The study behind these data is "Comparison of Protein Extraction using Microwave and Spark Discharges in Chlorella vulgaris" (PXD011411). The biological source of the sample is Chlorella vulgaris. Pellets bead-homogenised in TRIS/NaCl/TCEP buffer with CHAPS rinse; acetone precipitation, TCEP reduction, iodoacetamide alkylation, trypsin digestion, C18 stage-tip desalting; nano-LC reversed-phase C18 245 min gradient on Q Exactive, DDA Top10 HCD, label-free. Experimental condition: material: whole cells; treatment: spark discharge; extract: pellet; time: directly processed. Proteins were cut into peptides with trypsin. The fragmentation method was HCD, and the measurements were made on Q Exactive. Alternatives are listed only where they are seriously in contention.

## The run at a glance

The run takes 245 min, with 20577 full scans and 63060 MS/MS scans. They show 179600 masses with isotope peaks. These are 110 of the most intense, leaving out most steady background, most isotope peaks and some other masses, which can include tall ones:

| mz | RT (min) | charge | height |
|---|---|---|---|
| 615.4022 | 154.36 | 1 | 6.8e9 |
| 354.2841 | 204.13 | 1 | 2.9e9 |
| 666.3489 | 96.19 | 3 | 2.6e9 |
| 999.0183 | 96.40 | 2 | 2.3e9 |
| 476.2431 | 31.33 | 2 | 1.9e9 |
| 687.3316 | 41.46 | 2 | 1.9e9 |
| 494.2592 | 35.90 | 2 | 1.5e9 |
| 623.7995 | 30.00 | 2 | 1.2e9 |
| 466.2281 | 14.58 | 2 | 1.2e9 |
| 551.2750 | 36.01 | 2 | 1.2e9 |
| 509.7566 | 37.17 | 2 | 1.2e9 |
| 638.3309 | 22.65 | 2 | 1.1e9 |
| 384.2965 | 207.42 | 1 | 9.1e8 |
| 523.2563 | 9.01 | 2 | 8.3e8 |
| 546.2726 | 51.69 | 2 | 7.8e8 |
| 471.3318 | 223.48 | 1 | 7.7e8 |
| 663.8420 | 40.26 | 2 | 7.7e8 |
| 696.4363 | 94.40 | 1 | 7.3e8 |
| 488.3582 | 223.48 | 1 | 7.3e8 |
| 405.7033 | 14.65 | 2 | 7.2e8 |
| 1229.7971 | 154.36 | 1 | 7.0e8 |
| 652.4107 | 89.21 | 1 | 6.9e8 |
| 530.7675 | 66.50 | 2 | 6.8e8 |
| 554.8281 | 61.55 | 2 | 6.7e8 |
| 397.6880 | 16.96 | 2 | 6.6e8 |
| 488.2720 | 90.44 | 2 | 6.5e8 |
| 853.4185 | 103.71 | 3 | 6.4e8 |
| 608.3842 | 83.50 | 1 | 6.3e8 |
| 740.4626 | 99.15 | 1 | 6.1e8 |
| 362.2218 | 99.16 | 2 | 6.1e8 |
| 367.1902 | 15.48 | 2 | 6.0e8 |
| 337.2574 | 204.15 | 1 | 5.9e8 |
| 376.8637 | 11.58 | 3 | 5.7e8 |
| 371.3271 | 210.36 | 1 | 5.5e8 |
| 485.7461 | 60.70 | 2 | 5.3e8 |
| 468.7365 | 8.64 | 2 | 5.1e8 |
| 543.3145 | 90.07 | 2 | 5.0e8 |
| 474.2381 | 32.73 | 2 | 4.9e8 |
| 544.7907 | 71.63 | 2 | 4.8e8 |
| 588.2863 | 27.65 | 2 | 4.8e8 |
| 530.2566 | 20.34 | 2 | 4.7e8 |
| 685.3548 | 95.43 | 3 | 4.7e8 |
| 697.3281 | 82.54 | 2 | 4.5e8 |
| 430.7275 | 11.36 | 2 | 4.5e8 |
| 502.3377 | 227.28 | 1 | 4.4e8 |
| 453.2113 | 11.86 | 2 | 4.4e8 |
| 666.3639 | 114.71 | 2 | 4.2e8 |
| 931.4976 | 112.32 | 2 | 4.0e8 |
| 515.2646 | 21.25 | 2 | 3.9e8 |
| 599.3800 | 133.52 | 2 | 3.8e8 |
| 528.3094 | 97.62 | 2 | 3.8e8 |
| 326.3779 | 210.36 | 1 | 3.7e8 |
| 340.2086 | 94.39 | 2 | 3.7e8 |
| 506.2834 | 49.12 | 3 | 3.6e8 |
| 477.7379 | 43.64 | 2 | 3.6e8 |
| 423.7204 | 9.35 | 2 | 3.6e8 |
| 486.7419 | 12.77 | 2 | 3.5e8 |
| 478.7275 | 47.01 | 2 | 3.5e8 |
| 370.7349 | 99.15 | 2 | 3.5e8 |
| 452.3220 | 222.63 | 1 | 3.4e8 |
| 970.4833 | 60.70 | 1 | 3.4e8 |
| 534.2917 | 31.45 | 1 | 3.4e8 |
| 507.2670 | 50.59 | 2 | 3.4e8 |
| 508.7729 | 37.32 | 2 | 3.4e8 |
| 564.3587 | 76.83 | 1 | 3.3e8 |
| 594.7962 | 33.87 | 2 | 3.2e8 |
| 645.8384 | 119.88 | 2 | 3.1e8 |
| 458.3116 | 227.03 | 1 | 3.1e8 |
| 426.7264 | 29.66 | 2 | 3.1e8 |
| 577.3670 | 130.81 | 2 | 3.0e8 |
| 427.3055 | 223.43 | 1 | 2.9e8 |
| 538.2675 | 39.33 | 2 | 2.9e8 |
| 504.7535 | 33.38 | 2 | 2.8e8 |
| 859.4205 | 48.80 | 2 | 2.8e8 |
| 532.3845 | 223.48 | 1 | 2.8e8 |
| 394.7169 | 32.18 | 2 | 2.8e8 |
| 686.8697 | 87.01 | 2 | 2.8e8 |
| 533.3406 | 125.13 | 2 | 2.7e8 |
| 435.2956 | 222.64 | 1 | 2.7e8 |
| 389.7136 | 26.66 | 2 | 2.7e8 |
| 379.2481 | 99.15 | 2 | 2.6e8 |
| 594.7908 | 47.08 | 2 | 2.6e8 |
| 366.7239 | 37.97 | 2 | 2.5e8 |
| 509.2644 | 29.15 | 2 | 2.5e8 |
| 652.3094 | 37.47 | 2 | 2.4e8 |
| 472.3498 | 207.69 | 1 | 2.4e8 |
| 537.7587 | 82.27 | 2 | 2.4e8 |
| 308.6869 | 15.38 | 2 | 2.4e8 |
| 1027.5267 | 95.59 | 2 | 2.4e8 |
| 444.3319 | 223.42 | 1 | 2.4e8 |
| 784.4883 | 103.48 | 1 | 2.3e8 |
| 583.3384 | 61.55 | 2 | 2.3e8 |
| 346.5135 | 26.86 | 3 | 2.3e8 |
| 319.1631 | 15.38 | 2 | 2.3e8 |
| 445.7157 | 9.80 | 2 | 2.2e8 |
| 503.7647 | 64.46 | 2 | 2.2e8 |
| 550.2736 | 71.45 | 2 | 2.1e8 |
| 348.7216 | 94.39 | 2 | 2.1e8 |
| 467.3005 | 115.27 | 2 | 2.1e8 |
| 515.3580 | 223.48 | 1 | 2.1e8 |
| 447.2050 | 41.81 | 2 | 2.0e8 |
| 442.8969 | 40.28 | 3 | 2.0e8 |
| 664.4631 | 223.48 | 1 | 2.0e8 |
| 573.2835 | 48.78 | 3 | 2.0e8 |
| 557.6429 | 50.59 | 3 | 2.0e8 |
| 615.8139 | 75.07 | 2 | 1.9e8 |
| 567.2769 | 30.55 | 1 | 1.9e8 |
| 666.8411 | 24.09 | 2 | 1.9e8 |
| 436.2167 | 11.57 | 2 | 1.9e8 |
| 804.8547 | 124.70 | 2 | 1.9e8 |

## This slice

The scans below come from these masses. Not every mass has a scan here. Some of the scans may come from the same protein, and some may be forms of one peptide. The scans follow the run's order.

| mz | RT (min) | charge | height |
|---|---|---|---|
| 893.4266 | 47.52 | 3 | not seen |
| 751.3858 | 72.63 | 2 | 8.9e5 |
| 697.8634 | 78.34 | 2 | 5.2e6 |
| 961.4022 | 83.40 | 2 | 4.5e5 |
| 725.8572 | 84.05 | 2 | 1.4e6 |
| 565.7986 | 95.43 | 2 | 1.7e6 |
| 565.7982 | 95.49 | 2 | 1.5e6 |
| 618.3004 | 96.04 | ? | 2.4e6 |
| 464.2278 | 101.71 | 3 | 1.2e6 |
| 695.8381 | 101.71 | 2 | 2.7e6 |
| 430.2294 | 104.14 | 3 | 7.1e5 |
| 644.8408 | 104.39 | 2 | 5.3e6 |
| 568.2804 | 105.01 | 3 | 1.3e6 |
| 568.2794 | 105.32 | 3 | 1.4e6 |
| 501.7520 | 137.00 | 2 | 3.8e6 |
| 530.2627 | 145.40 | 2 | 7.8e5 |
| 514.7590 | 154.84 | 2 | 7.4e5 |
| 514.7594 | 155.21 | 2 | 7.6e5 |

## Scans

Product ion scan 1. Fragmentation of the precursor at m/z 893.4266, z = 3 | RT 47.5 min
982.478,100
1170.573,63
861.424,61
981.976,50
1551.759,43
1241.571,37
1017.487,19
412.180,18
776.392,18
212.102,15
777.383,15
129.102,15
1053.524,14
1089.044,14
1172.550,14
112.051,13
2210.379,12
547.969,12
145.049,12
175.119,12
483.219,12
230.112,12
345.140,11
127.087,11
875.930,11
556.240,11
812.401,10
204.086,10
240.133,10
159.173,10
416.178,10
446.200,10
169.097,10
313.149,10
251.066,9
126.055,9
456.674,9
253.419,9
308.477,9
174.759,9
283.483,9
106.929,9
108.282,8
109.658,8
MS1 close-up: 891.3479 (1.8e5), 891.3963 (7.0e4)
Assigned peaks: 175.119 y1, 1170.573 y10, 1551.759 y15, 776.392 y15(2+), 875.930 y18(2+), 981.976 y20(2+), 1017.487 y21(2+), 230.112 b3, 345.140 b4, 416.178 b5, 212.102 b3-H2O, 556.240 b7-H2O, 240.133 int(AAP), 412.180 int(PDGAA), 982.478 y20(2+) M+1
Candidates, best first:
1. ASADASAAAPDGAAPAAAAPSKPQEEAER (prob. 0.90)

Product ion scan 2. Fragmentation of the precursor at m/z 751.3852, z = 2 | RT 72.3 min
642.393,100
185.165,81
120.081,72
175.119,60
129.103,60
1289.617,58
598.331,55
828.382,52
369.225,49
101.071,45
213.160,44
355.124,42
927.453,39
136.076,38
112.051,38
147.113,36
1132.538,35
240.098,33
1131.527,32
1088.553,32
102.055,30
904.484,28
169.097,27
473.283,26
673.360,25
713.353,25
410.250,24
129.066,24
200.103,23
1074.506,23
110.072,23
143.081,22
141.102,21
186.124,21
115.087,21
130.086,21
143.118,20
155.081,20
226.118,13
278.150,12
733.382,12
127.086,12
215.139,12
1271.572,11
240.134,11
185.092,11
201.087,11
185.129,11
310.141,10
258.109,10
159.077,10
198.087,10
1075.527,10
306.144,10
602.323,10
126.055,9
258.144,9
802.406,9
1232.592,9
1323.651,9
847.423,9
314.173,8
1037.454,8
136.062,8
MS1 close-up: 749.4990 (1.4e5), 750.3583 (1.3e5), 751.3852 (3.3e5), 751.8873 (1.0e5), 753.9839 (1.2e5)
Assigned peaks: 175.119 y1, 369.225 y3, 598.331 y6, 713.353 y7, 828.382 y8, 927.453 y9, 1232.592 y12, 1289.617 y13, 213.160 b2, 185.165 a2, 240.134 int(VGT-H2O), 258.144 int(VGT), 306.144 int(TGF), 120.081 imm F
Candidates, best first:
1. LVGTGFVDDGATPPR (prob. 0.99)

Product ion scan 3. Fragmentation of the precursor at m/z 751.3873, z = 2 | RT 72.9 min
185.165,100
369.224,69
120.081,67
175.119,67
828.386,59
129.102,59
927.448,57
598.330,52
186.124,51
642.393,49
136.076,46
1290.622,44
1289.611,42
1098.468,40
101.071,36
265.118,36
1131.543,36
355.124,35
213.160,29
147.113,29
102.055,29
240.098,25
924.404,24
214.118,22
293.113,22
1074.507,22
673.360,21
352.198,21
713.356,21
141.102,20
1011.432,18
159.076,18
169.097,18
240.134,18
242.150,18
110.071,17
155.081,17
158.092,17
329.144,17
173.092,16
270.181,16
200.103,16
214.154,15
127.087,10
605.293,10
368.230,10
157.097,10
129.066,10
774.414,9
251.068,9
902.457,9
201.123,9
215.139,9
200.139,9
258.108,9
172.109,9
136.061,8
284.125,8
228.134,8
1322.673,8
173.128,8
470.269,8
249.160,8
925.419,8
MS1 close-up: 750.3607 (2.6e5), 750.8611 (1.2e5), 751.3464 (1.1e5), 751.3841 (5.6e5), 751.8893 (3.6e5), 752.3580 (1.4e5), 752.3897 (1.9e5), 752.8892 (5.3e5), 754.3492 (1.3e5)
Same precursor as scan 2. Shared peaks include scan 2's b2, y1, y3, y6, y7, y8, y9 and y13.
Assigned peaks: 175.119 y1, 369.224 y3, 470.269 y4, 598.330 y6, 713.356 y7, 828.386 y8, 927.448 y9, 1131.543 y11, 1289.611 y13, 213.160 b2, 270.181 b3, 158.092 y1-NH3, 352.198 y3-NH3, 185.165 a2, 101.071 int(GA-CO), 129.066 int(GA), 129.102 int(VG-CO), 155.081 int(AT-H2O), 157.097 int(VG), 159.076 int(GT), 173.092 int(AT), 120.081 imm F, 1290.622 y13 M+1
Candidates, best first:
1. LVGTGFVDDGATPPR (prob. 0.99)

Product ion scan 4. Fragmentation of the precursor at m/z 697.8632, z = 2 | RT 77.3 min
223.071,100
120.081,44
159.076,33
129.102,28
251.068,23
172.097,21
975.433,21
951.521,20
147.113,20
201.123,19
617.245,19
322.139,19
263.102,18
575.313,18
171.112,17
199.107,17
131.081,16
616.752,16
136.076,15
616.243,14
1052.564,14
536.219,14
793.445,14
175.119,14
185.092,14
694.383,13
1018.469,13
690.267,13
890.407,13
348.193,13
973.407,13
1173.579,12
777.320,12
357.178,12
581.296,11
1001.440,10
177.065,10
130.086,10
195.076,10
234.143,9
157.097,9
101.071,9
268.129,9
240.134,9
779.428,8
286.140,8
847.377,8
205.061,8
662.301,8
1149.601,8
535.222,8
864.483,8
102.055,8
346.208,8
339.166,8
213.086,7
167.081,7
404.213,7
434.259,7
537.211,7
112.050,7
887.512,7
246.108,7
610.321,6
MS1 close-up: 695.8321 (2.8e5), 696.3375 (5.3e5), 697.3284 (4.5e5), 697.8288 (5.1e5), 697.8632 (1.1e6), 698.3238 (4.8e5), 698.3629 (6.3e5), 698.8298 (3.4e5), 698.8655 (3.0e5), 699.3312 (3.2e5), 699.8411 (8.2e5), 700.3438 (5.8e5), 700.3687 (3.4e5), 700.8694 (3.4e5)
Assigned peaks: 147.113 y1, 234.143 y2, 434.259 y4, 581.296 y5, 694.383 y6, 793.445 y7, 864.483 y8, 951.521 y9, 1052.564 y10, 575.313 y11(2+), 159.076 b2, 246.108 b3, 129.102 y1-H2O, 130.086 y1-NH3, 887.512 y9-CH4SO, 610.321 y12-NH3(2+), 131.081 a2, 268.129 int(SPT-H2O), 286.140 int(SPT), 357.178 int(ASPT)
Candidates, best first:
1. SASPTSAVLM(ox)SLSK (prob. 0.99)

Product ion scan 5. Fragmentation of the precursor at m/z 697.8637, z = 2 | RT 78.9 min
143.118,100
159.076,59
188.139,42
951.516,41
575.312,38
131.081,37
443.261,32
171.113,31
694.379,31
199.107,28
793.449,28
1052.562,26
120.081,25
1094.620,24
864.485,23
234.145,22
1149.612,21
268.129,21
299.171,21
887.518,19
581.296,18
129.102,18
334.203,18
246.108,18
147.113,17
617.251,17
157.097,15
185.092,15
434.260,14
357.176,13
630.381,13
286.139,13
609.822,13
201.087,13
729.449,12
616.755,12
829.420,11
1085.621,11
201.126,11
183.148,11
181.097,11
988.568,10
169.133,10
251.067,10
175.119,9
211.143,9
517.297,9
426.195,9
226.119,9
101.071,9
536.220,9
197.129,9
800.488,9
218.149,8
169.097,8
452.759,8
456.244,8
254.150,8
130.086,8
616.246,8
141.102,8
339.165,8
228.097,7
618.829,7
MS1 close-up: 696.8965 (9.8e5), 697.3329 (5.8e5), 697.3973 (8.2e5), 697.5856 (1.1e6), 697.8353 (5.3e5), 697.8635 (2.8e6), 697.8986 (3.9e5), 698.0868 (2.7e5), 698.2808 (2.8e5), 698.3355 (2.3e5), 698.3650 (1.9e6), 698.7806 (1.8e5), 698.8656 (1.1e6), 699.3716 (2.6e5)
Same precursor as scan 4, but 2 min later. The peaks in common include that scan's y4, y5, y6, y7, y8, y9, y10 and y11(2+).
Assigned peaks: 147.113 y1, 234.145 y2, 434.260 y4, 581.296 y5, 694.379 y6, 793.449 y7, 864.485 y8, 951.516 y9, 1052.562 y10, 1149.612 y11, 575.312 y11(2+), 618.829 y12(2+), 159.076 b2, 246.108 b3, 129.102 y1-H2O, 130.086 y1-NH3, 517.297 y5-CH4SO, 630.381 y6-CH4SO, 729.449 y7-CH4SO, 800.488 y8-CH4SO, 887.518 y9-CH4SO, 988.568 y10-CH4SO, 1085.621 y11-CH4SO, 609.822 y12-H2O(2+), 228.097 b3-H2O, 426.195 b5-H2O, 131.081 a2, 268.129 int(SPT-H2O), 286.139 int(SPT), 357.176 int(ASPT), 456.244 int(PTSAV)
Candidates, best first:
1. SASPTSAVLM(ox)SLSK (prob. 0.99)

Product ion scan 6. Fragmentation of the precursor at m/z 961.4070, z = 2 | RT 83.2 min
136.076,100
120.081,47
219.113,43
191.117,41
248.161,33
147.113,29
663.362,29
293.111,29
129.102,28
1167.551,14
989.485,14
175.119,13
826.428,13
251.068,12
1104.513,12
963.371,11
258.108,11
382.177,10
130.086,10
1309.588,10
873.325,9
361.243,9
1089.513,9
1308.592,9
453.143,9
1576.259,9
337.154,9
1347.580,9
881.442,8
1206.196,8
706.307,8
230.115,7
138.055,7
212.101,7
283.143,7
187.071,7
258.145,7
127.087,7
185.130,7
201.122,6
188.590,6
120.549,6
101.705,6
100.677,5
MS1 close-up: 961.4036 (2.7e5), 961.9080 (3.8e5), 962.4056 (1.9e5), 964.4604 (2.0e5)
Assigned peaks: 147.113 y1, 248.161 y2, 361.243 y3, 663.362 y6, 826.428 y7, 989.485 y8, 1104.513 y9, 706.307 y11(2+), 219.113 b2, 382.177 b3, 129.102 y1-H2O, 130.086 y1-NH3, 1347.580 y11-CH4SO, 191.117 a2, 293.111 int(YE), 453.143 int(YEC(cam)), 120.081 imm F, 136.076 imm Y
Candidates, best first:
1. AFYEC(cam)M(ox)DYYSNTLTK (prob. 0.98)

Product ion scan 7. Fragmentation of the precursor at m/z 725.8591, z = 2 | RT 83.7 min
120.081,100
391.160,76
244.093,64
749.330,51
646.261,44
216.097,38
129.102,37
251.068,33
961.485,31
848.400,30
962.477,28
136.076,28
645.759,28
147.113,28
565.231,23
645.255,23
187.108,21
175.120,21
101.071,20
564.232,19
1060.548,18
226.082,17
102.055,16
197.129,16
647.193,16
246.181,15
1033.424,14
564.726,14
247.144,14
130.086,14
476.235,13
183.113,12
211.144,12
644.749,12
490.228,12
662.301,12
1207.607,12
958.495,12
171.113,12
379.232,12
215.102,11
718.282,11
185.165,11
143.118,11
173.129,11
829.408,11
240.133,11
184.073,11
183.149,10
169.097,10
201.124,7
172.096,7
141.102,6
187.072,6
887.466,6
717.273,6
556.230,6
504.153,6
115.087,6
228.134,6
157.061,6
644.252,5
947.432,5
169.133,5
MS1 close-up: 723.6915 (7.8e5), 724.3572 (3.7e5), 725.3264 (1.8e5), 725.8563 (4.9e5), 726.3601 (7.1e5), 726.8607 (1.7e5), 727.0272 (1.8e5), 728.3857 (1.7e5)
Assigned peaks: 147.113 y1, 246.181 y2, 476.235 y4, 662.301 y6, 749.330 y7, 848.400 y8, 961.485 y9, 1060.548 y10, 1207.607 y11, 244.093 b2, 391.160 b3, 490.228 b4, 129.102 y1-H2O, 130.086 y1-NH3, 226.082 b2-H2O, 829.408 b8-NH3, 216.097 a2, 169.097 int(VS-H2O), 187.072 int(GE), 187.108 int(VS), 215.102 int(DV), 247.144 int(FV), 102.055 imm E, 120.081 imm F
Candidates, best first:
1. NEFVLVSGEDDVK (prob. 0.99)

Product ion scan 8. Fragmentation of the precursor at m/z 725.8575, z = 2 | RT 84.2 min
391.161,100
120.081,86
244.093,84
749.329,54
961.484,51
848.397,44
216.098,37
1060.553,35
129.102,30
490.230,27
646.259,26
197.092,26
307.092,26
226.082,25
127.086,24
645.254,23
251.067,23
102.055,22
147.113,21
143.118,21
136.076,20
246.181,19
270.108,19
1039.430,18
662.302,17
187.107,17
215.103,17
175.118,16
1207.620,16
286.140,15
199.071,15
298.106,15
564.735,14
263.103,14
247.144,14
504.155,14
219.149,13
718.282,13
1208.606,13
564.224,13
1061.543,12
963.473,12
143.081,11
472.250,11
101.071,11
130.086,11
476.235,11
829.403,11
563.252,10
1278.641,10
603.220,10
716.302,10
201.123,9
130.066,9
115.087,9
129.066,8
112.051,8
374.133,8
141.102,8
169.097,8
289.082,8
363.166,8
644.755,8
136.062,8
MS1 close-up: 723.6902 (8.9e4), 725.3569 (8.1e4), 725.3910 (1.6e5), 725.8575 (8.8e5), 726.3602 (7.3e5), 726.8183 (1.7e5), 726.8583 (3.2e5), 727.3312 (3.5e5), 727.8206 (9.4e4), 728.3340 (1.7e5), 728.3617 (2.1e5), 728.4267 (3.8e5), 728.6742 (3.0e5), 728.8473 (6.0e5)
Same precursor as scan 7. Shared peaks include that scan's y2, y4, y6, y7, y8, y9, y10 and y11.
Assigned peaks: 147.113 y1, 246.181 y2, 476.235 y4, 662.302 y6, 749.329 y7, 848.397 y8, 961.484 y9, 1060.553 y10, 1207.620 y11, 244.093 b2, 391.161 b3, 490.230 b4, 129.102 y1-H2O, 130.086 y1-NH3, 226.082 b2-H2O, 374.133 b3-NH3, 829.403 b8-NH3, 216.098 a2, 363.166 a3, 169.097 int(VS-H2O), 187.107 int(VS), 215.103 int(DV), 219.149 int(FV-CO), 247.144 int(FV), 102.055 imm E, 120.081 imm F
Candidates, best first:
1. NEFVLVSGEDDVK (prob. 0.99)

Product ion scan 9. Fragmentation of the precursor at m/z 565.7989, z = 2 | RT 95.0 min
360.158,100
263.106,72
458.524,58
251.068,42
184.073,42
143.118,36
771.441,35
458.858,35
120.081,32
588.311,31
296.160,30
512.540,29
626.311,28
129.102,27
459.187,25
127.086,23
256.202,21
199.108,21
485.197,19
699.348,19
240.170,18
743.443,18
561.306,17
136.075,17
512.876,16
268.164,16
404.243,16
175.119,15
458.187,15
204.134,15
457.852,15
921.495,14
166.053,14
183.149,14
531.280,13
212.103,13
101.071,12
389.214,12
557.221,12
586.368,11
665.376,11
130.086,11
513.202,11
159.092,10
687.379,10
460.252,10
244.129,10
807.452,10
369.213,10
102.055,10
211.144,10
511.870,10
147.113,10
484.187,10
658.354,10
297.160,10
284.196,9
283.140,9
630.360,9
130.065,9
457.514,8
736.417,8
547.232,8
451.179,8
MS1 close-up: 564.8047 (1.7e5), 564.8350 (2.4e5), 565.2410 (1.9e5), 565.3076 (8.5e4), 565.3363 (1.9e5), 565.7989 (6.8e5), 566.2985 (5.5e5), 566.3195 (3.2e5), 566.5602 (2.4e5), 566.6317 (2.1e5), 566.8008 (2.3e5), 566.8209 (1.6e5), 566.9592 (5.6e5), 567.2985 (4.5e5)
Assigned peaks: 166.053 y1, 263.106 y2, 360.158 y3, 244.129 b2, 561.306 b5, 658.354 b6, 771.441 b7, 102.055 y1-CH4SO, 199.108 y2-CH4SO, 296.160 y3-CH4SO, 283.140 b3-H2O, 630.360 a6, 743.443 a7, 120.081 imm F
Candidates, best first:
1. KDGFLPLPPM(ox) (prob. 0.99)

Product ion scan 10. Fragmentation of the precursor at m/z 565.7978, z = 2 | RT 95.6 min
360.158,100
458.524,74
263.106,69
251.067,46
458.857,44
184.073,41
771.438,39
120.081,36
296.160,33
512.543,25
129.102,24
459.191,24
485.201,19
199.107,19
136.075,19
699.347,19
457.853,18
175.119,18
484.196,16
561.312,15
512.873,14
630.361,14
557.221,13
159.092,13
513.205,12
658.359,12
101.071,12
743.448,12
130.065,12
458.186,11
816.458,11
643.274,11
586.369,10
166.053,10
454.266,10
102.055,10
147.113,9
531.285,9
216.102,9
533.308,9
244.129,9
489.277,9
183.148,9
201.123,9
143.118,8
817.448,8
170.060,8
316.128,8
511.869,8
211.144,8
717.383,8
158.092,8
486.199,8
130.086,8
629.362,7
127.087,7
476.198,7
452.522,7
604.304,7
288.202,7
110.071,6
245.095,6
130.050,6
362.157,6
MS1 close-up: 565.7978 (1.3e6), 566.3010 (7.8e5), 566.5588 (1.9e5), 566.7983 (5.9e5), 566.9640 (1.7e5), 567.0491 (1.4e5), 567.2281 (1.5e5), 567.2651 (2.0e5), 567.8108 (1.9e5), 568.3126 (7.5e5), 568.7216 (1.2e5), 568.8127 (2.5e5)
The same precursor as scan 9. The peaks in common include that scan's b2, b6, b7, y1, y2 and y3.
Assigned peaks: 166.053 y1, 263.106 y2, 360.158 y3, 244.129 b2, 658.359 b6, 771.438 b7, 102.055 y1-CH4SO, 199.107 y2-CH4SO, 245.095 y2-H2O, 296.160 y3-CH4SO, 630.361 a6, 743.448 a7, 120.081 imm F
Candidates, best first:
1. KDGFLPLPPM(ox) (prob. 0.99)

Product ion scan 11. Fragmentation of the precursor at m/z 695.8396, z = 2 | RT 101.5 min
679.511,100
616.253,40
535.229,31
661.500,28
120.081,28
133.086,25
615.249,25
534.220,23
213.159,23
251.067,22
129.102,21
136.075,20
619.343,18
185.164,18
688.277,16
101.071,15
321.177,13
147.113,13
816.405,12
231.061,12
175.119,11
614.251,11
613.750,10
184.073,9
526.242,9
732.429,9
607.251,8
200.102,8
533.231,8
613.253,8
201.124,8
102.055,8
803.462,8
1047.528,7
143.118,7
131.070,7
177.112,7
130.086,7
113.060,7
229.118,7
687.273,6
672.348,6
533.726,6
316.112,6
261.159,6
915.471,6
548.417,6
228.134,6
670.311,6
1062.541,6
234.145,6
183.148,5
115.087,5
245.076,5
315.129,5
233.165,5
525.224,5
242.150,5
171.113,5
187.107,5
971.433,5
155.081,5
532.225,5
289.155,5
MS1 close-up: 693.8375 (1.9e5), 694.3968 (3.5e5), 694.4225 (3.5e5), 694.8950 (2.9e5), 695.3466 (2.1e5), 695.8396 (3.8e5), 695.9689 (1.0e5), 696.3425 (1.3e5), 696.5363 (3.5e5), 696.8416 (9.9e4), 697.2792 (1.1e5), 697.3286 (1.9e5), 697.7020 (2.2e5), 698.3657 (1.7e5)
Assigned peaks: 147.113 y1, 234.145 y2, 321.177 y3, 619.343 y7, 732.429 y8, 803.462 y9, 1047.528 y11, 231.061 b2, 971.433 b10, 129.102 y1-H2O, 130.086 y1-NH3, 915.471 y10-NH3, 102.055 imm E
Candidates, best first:
1. DDLDEALGAAVSSK (prob. 0.90)

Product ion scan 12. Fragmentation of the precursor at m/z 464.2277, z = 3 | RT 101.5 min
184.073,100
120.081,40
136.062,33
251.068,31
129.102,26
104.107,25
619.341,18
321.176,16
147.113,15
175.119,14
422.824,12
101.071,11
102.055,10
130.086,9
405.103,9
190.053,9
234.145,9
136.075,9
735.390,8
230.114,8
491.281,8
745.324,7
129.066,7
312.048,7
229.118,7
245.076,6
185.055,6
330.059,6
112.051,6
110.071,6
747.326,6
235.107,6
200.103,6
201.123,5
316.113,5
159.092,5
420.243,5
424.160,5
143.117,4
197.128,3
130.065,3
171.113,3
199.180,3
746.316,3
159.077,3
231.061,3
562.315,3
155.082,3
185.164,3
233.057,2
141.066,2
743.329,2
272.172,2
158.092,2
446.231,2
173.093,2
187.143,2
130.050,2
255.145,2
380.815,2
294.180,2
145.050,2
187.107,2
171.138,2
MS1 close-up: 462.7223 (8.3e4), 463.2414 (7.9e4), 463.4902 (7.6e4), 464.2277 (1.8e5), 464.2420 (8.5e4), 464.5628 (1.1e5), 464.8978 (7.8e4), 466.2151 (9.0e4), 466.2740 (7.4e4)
Same neutral mass as scan 11, in a different charge state and at about the same time. Shared peaks include that scan's b2, y1, y2, y3 and y7.
Assigned peaks: 147.113 y1, 234.145 y2, 321.176 y3, 420.243 y4, 491.281 y5, 562.315 y6, 619.341 y7, 231.061 b2, 129.102 y1-H2O, 130.086 y1-NH3, 102.055 imm E
Candidates, best first:
1. DDLDEALGAAVSSK (prob. 0.90)

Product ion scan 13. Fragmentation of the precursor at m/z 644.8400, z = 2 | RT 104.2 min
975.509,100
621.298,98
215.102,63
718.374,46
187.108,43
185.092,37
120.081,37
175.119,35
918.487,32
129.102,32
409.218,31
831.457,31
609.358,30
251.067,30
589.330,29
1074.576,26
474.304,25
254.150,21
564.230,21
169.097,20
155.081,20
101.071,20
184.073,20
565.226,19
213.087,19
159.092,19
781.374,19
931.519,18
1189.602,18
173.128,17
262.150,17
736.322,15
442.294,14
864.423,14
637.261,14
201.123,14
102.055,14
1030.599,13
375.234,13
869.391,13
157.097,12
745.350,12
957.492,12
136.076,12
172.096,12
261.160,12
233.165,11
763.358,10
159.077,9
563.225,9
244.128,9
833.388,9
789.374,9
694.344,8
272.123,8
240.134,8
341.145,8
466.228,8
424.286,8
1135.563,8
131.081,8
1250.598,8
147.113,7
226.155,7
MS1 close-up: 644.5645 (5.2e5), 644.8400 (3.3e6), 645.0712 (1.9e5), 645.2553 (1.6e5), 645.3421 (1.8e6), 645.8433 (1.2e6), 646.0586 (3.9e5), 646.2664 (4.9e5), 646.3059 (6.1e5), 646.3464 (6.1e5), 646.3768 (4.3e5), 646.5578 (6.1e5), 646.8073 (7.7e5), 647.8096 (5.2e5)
Assigned peaks: 175.119 y1, 262.150 y2, 375.234 y3, 474.304 y4, 589.330 y5, 718.374 y6, 831.457 y7, 918.487 y8, 975.509 y9, 1074.576 y10, 1189.602 y11, 215.102 b2, 957.492 y9-H2O, 187.108 a2, 244.128 int(VGS), 272.123 int(DVG), 102.055 imm E
Candidates, best first:
1. VDVGSLEDVISR (prob. 0.99)

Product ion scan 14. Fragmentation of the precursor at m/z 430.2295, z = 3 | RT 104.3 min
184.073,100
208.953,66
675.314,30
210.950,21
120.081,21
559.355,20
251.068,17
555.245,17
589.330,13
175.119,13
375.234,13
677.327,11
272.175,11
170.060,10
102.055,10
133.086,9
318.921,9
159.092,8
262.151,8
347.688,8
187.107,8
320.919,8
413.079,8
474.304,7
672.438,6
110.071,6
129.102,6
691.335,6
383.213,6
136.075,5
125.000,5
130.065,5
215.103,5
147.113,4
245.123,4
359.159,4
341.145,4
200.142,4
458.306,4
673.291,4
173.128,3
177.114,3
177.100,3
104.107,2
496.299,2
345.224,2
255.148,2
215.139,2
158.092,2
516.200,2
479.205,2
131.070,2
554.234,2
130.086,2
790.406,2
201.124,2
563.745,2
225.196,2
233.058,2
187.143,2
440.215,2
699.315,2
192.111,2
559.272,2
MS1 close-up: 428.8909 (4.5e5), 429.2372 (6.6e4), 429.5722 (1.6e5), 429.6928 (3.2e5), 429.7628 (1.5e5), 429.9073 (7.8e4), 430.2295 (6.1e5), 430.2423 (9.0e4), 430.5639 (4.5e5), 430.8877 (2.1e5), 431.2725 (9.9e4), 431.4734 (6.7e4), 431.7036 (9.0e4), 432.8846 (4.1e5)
Same neutral mass as scan 13, at another charge and at about the same time. Recurring here: scan 13's b2, y1, y2, y3, y4 and y5.
Assigned peaks: 175.119 y1, 262.151 y2, 375.234 y3, 474.304 y4, 589.330 y5, 215.103 b2, 158.092 y1-NH3, 245.123 y2-NH3, 440.215 b5-H2O, 187.107 a2, 102.055 imm E
Candidates, best first:
1. VDVGSLEDVISR (prob. 0.90)

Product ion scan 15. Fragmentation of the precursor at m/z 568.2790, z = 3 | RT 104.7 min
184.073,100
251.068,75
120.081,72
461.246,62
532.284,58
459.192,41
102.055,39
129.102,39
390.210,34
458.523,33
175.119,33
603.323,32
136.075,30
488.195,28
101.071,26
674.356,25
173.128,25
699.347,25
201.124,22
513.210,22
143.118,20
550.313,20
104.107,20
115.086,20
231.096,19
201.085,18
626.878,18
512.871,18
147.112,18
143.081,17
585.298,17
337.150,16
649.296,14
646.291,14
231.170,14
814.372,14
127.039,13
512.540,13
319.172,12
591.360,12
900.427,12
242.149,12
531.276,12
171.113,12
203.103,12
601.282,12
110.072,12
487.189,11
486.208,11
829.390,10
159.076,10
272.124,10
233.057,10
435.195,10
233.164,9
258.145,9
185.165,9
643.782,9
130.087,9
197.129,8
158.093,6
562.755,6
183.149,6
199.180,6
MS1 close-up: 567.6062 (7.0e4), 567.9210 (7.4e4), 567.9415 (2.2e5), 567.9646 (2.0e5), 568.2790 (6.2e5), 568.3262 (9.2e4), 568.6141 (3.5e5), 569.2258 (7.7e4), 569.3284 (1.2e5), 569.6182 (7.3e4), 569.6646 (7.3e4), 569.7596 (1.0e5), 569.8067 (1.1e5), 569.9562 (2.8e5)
Assigned peaks: 175.119 y1, 319.172 y3, 390.210 y4, 461.246 y5, 532.284 y6, 603.323 y7, 674.356 y8, 231.096 b2, 601.282 b5, 829.390 b7, 900.427 b8, 158.093 y1-NH3, 203.103 a2, 272.124 int(AEA), 101.071 imm Q, 102.055 imm E
Candidates, best first:
1. TELQEVEAEAAAAASGR (prob. 0.99)

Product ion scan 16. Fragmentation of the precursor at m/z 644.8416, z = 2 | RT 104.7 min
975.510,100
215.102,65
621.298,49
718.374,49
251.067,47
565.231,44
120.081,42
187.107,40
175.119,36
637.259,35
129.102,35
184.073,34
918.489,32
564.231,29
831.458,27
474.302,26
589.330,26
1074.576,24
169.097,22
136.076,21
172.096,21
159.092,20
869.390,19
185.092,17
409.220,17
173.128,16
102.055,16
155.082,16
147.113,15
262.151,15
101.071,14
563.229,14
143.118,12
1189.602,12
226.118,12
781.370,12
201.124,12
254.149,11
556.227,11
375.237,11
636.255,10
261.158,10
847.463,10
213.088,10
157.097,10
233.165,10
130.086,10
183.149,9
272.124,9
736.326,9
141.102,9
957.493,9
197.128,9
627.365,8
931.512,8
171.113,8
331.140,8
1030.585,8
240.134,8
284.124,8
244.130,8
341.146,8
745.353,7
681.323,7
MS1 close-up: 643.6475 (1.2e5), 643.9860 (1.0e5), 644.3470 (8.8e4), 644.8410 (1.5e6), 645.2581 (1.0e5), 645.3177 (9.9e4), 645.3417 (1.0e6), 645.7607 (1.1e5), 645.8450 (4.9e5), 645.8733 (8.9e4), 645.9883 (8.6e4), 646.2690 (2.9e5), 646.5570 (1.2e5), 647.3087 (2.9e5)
The same neutral mass as scan 14, at another charge and at about the same time. Shared peaks include that scan's b2, y1, y2, y3, y4 and y5.
Assigned peaks: 175.119 y1, 262.151 y2, 375.237 y3, 474.302 y4, 589.330 y5, 718.374 y6, 831.458 y7, 918.489 y8, 975.510 y9, 1074.576 y10, 1189.602 y11, 215.102 b2, 957.493 y9-H2O, 187.107 a2, 226.118 int(VGS-H2O), 244.130 int(VGS), 272.124 int(DVG), 102.055 imm E
Candidates, best first:
1. VDVGSLEDVISR (prob. 0.99)

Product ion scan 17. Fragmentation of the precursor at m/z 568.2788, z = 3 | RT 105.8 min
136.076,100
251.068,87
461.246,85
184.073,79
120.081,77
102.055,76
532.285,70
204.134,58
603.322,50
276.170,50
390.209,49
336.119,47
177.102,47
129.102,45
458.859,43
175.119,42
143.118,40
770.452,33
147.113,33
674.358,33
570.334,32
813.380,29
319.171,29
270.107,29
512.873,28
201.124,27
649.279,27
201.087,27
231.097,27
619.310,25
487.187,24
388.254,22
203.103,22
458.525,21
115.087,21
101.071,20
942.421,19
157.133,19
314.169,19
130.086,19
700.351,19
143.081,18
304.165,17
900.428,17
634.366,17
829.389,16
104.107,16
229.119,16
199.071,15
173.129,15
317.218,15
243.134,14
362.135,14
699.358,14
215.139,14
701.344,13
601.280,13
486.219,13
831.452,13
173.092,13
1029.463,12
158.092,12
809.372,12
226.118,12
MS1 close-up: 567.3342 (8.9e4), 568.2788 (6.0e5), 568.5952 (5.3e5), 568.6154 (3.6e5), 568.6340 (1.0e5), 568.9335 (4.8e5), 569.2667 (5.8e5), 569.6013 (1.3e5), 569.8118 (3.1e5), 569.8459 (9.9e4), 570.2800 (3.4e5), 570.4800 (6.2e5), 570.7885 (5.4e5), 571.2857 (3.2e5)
The same precursor as scan 15. Recurring here: that scan's b8, y1, y3, y4, y5, y6, y7 and y8.
Assigned peaks: 175.119 y1, 319.171 y3, 390.209 y4, 461.246 y5, 532.285 y6, 603.322 y7, 674.358 y8, 231.097 b2, 601.280 b5, 700.351 b6, 829.389 b7, 900.428 b8, 1029.463 b9, 158.092 y1-NH3, 203.103 a2, 486.219 int(QEVE), 101.071 imm Q, 102.055 imm E
Candidates, best first:
1. TELQEVEAEAAAAASGR (prob. 0.99)

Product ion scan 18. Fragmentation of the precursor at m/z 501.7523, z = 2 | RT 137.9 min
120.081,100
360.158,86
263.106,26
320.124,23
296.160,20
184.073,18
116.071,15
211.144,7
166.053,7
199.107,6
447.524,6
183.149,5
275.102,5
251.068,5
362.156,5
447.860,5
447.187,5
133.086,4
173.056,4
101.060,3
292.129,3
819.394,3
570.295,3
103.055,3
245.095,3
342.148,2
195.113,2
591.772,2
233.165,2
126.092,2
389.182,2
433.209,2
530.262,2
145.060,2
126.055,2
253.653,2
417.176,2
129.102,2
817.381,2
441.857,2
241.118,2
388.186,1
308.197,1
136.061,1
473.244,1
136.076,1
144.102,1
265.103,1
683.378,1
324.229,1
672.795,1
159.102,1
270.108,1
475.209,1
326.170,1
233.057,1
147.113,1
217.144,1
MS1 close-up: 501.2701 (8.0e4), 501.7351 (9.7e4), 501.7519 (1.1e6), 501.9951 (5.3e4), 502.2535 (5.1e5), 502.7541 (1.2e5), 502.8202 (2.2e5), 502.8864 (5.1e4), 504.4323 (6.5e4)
Compared with scan 10, this peptide measures about 128.09 Da lighter. Recurring here: that scan's y1, y2 and y3. Shifted by that mass: scan 10's b6 to 530.262 (b5 here).
Assigned peaks: 166.053 y1, 263.106 y2, 360.158 y3, 473.244 y4, 570.295 y5, 683.378 y6, 173.056 b2, 320.124 b3, 433.209 b4, 530.262 b5, 199.107 y2-CH4SO, 245.095 y2-H2O, 296.160 y3-CH4SO, 342.148 y3-H2O, 145.060 a2, 292.129 a3, 183.149 int(LP-CO), 195.113 int(PP), 211.144 int(LP), 308.197 int(PLP), 324.229 int(LPL), 120.081 imm F
Candidates, best first:
1. DGFLPLPPM(ox) (prob. 0.99)

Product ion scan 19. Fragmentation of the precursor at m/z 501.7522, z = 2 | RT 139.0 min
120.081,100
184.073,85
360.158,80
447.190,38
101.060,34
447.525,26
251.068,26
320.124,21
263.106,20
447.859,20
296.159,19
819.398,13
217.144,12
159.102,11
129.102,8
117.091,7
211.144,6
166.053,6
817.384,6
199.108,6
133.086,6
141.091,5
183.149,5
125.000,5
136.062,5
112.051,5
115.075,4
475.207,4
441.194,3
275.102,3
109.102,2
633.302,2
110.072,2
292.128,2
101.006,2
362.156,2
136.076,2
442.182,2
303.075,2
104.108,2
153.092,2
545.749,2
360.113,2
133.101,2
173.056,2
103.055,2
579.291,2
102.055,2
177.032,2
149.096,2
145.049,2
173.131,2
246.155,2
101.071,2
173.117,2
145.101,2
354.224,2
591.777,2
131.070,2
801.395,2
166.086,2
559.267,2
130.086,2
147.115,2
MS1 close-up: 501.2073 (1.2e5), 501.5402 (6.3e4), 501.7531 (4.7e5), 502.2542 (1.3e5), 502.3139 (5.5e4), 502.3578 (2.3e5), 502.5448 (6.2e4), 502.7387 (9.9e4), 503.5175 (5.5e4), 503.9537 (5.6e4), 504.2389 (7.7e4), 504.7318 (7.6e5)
Same precursor as scan 18. Shared peaks include that scan's b2, b3, y1, y2 and y3.
Assigned peaks: 166.053 y1, 263.106 y2, 360.158 y3, 173.056 b2, 320.124 b3, 102.055 y1-CH4SO, 199.108 y2-CH4SO, 296.159 y3-CH4SO, 292.128 a3, 120.081 imm F
Candidates, best first:
1. DGFLPLPPM(ox) (prob. 0.98)

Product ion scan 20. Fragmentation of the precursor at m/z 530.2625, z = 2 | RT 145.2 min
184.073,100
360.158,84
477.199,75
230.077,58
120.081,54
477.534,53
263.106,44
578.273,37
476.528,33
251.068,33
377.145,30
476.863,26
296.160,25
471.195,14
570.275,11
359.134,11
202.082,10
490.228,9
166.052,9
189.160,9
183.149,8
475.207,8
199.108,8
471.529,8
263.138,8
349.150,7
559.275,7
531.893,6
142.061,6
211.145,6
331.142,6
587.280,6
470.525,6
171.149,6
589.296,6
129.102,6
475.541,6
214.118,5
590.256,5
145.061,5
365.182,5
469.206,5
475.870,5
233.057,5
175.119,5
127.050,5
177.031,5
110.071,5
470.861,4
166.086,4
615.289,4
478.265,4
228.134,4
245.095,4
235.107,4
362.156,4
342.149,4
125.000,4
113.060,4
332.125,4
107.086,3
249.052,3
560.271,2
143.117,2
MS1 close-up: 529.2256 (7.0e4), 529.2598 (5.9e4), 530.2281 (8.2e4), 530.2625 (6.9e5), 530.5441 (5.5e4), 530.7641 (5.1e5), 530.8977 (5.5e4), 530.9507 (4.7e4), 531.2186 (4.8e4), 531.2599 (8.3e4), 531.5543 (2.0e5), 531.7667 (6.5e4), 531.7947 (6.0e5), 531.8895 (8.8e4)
Against scan 18, this peptide measures about 57.02 Da heavier. The peaks in common include that scan's y1, y2 and y3. Shifted by that mass: scan 18's b2 to 230.077, b3 to 377.145, b4 to 490.228, b5 to 587.280.
Assigned peaks: 166.052 y1, 263.106 y2, 360.158 y3, 230.077 b2, 377.145 b3, 490.228 b4, 587.280 b5, 199.108 y2-CH4SO, 245.095 y2-H2O, 296.160 y3-CH4SO, 342.149 y3-H2O, 359.134 b3-H2O, 145.061 a1, 202.082 a2, 349.150 a3, 120.081 imm F
Candidates, best first:
1. (cam)-DGFLPLPPM(ox) (prob. 0.65)
2. D(cam)GFLPLPPM(ox) (prob. 0.10)

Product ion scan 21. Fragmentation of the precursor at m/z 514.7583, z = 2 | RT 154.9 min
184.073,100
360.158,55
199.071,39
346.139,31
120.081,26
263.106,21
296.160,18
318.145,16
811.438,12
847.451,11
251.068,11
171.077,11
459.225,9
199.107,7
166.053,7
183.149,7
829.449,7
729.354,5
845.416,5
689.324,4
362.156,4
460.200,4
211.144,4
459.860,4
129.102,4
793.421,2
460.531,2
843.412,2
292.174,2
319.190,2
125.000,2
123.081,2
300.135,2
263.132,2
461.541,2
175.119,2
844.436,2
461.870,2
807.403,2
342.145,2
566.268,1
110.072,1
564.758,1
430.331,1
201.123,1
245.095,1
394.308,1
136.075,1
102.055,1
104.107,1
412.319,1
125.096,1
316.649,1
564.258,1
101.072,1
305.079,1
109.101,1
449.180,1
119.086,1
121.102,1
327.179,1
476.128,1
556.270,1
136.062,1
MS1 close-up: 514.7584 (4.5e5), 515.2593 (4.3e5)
Compared with scan 18, this peptide measures about 26.01 Da heavier. Recurring here: that scan's y1, y2 and y3. Shifted by that mass: scan 18's b2 to 199.071, b3 to 346.139, b4 to 459.225, b5 to 556.270.
Assigned peaks: 166.053 y1, 263.106 y2, 360.158 y3, 199.071 b2, 346.139 b3, 459.225 b4, 556.270 b5, 102.055 y1-CH4SO, 199.107 y2-CH4SO, 245.095 y2-H2O, 296.160 y3-CH4SO, 342.145 y3-H2O, 171.077 a2, 318.145 a3, 183.149 int(LP-CO), 211.144 int(LP), 120.081 imm F
Candidates, best first:
1. (+26)-DGFLPLPPM(ox) (prob. 0.90)

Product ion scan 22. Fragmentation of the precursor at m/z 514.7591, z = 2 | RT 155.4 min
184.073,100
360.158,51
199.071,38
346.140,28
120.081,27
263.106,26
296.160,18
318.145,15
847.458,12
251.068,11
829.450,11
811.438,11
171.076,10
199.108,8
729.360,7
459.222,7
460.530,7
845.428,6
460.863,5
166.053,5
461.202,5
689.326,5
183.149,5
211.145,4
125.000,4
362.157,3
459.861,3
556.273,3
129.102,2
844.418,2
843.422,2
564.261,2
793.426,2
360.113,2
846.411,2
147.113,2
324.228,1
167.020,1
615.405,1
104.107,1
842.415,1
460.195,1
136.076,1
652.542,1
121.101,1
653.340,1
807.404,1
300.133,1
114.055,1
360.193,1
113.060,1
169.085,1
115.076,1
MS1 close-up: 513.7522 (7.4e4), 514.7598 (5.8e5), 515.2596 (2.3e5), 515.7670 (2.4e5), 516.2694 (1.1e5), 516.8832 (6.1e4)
Same precursor as scan 21. Shared peaks include scan 21's b2, b3, b4, b5, y1, y2 and y3.
Assigned peaks: 166.053 y1, 263.106 y2, 360.158 y3, 199.071 b2, 346.140 b3, 459.222 b4, 556.273 b5, 199.108 y2-CH4SO, 296.160 y3-CH4SO, 114.055 a1, 171.076 a2, 318.145 a3, 183.149 int(LP-CO), 211.145 int(LP), 324.228 int(LPL), 120.081 imm F
Candidates, best first:
1. (+26)-DGFLPLPPM(ox) (prob. 0.90)

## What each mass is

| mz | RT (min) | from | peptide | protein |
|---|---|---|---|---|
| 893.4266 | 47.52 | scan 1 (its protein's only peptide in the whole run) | ASADASAAAPDGAAPAAAAPSKPQEEAER | START domain-containing protein (A0A9D4TID4) (rests on one peptide) |
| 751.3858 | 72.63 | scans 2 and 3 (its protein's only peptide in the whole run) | LVGTGFVDDGATPPR | Carbonic anhydrase (A0A9D4TKW2) (rests on one peptide) |
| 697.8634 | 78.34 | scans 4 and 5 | SASPTSAVLM(ox)SLSK | CHCH domain-containing protein (A0A9D4Z1G2) |
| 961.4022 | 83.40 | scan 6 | AFYEC(cam)M(ox)DYYSNTLTK | CHCH domain-containing protein (A0A9D4Z1G2) |
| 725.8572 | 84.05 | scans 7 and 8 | NEFVLVSGEDDVK | Uncharacterized protein (A0A9D4TQY8) |
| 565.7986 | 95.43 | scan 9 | KDGFLPLPPM(ox) | Histone H2A (A0A9D4TMV8) |
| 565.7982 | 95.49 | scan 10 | KDGFLPLPPM(ox) | Histone H2A (A0A9D4TMV8) |
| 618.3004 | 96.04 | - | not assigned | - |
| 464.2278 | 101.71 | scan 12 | DDLDEALGAAVSSK | Uncharacterized protein (A0A9D4TQY8) |
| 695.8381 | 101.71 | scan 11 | DDLDEALGAAVSSK | Uncharacterized protein (A0A9D4TQY8) |
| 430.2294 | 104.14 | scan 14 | VDVGSLEDVISR | Uncharacterized protein (A0A9D4TQY8) |
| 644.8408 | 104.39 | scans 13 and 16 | VDVGSLEDVISR | Uncharacterized protein (A0A9D4TQY8) |
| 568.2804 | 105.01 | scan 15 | TELQEVEAEAAAAASGR | Uncharacterized protein (A0A9D4TQY8) |
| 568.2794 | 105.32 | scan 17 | TELQEVEAEAAAAASGR | Uncharacterized protein (A0A9D4TQY8) |
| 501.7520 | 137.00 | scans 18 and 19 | DGFLPLPPM(ox) | Histone H2A (A0A9D4TMV8) |
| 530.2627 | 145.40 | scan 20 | (cam)-DGFLPLPPM(ox) (uncertain) | Histone H2A (A0A9D4TMV8), if the peptide is right |
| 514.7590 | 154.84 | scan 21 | (+26)-DGFLPLPPM(ox) | Histone H2A (A0A9D4TMV8) |
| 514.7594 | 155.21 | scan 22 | (+26)-DGFLPLPPM(ox) | Histone H2A (A0A9D4TMV8) |

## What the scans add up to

- Scans 4, 5 and 6: 2 peptides of CHCH domain-containing protein (D9Q98_000742, A0A9D4Z1G2). These scans cover residues 7-20 and 74-88 of its 103 residues.
- Scans 7, 8, 11, 12, 13, 14, 15, 16 and 17: 4 peptides of Uncharacterized protein (D9Q98_004006, A0A9D4TQY8). These scans cover residues 73-85, 197-210, 227-243 and 280-291 of its 315 residues.
- Scans 9, 10, 18, 19, 21 and 22: 2 peptides of Histone H2A (D9Q98_005765, A0A9D4TMV8). These scans cover residues 197-206 of its 206 residues. Scan 20 may belong here too.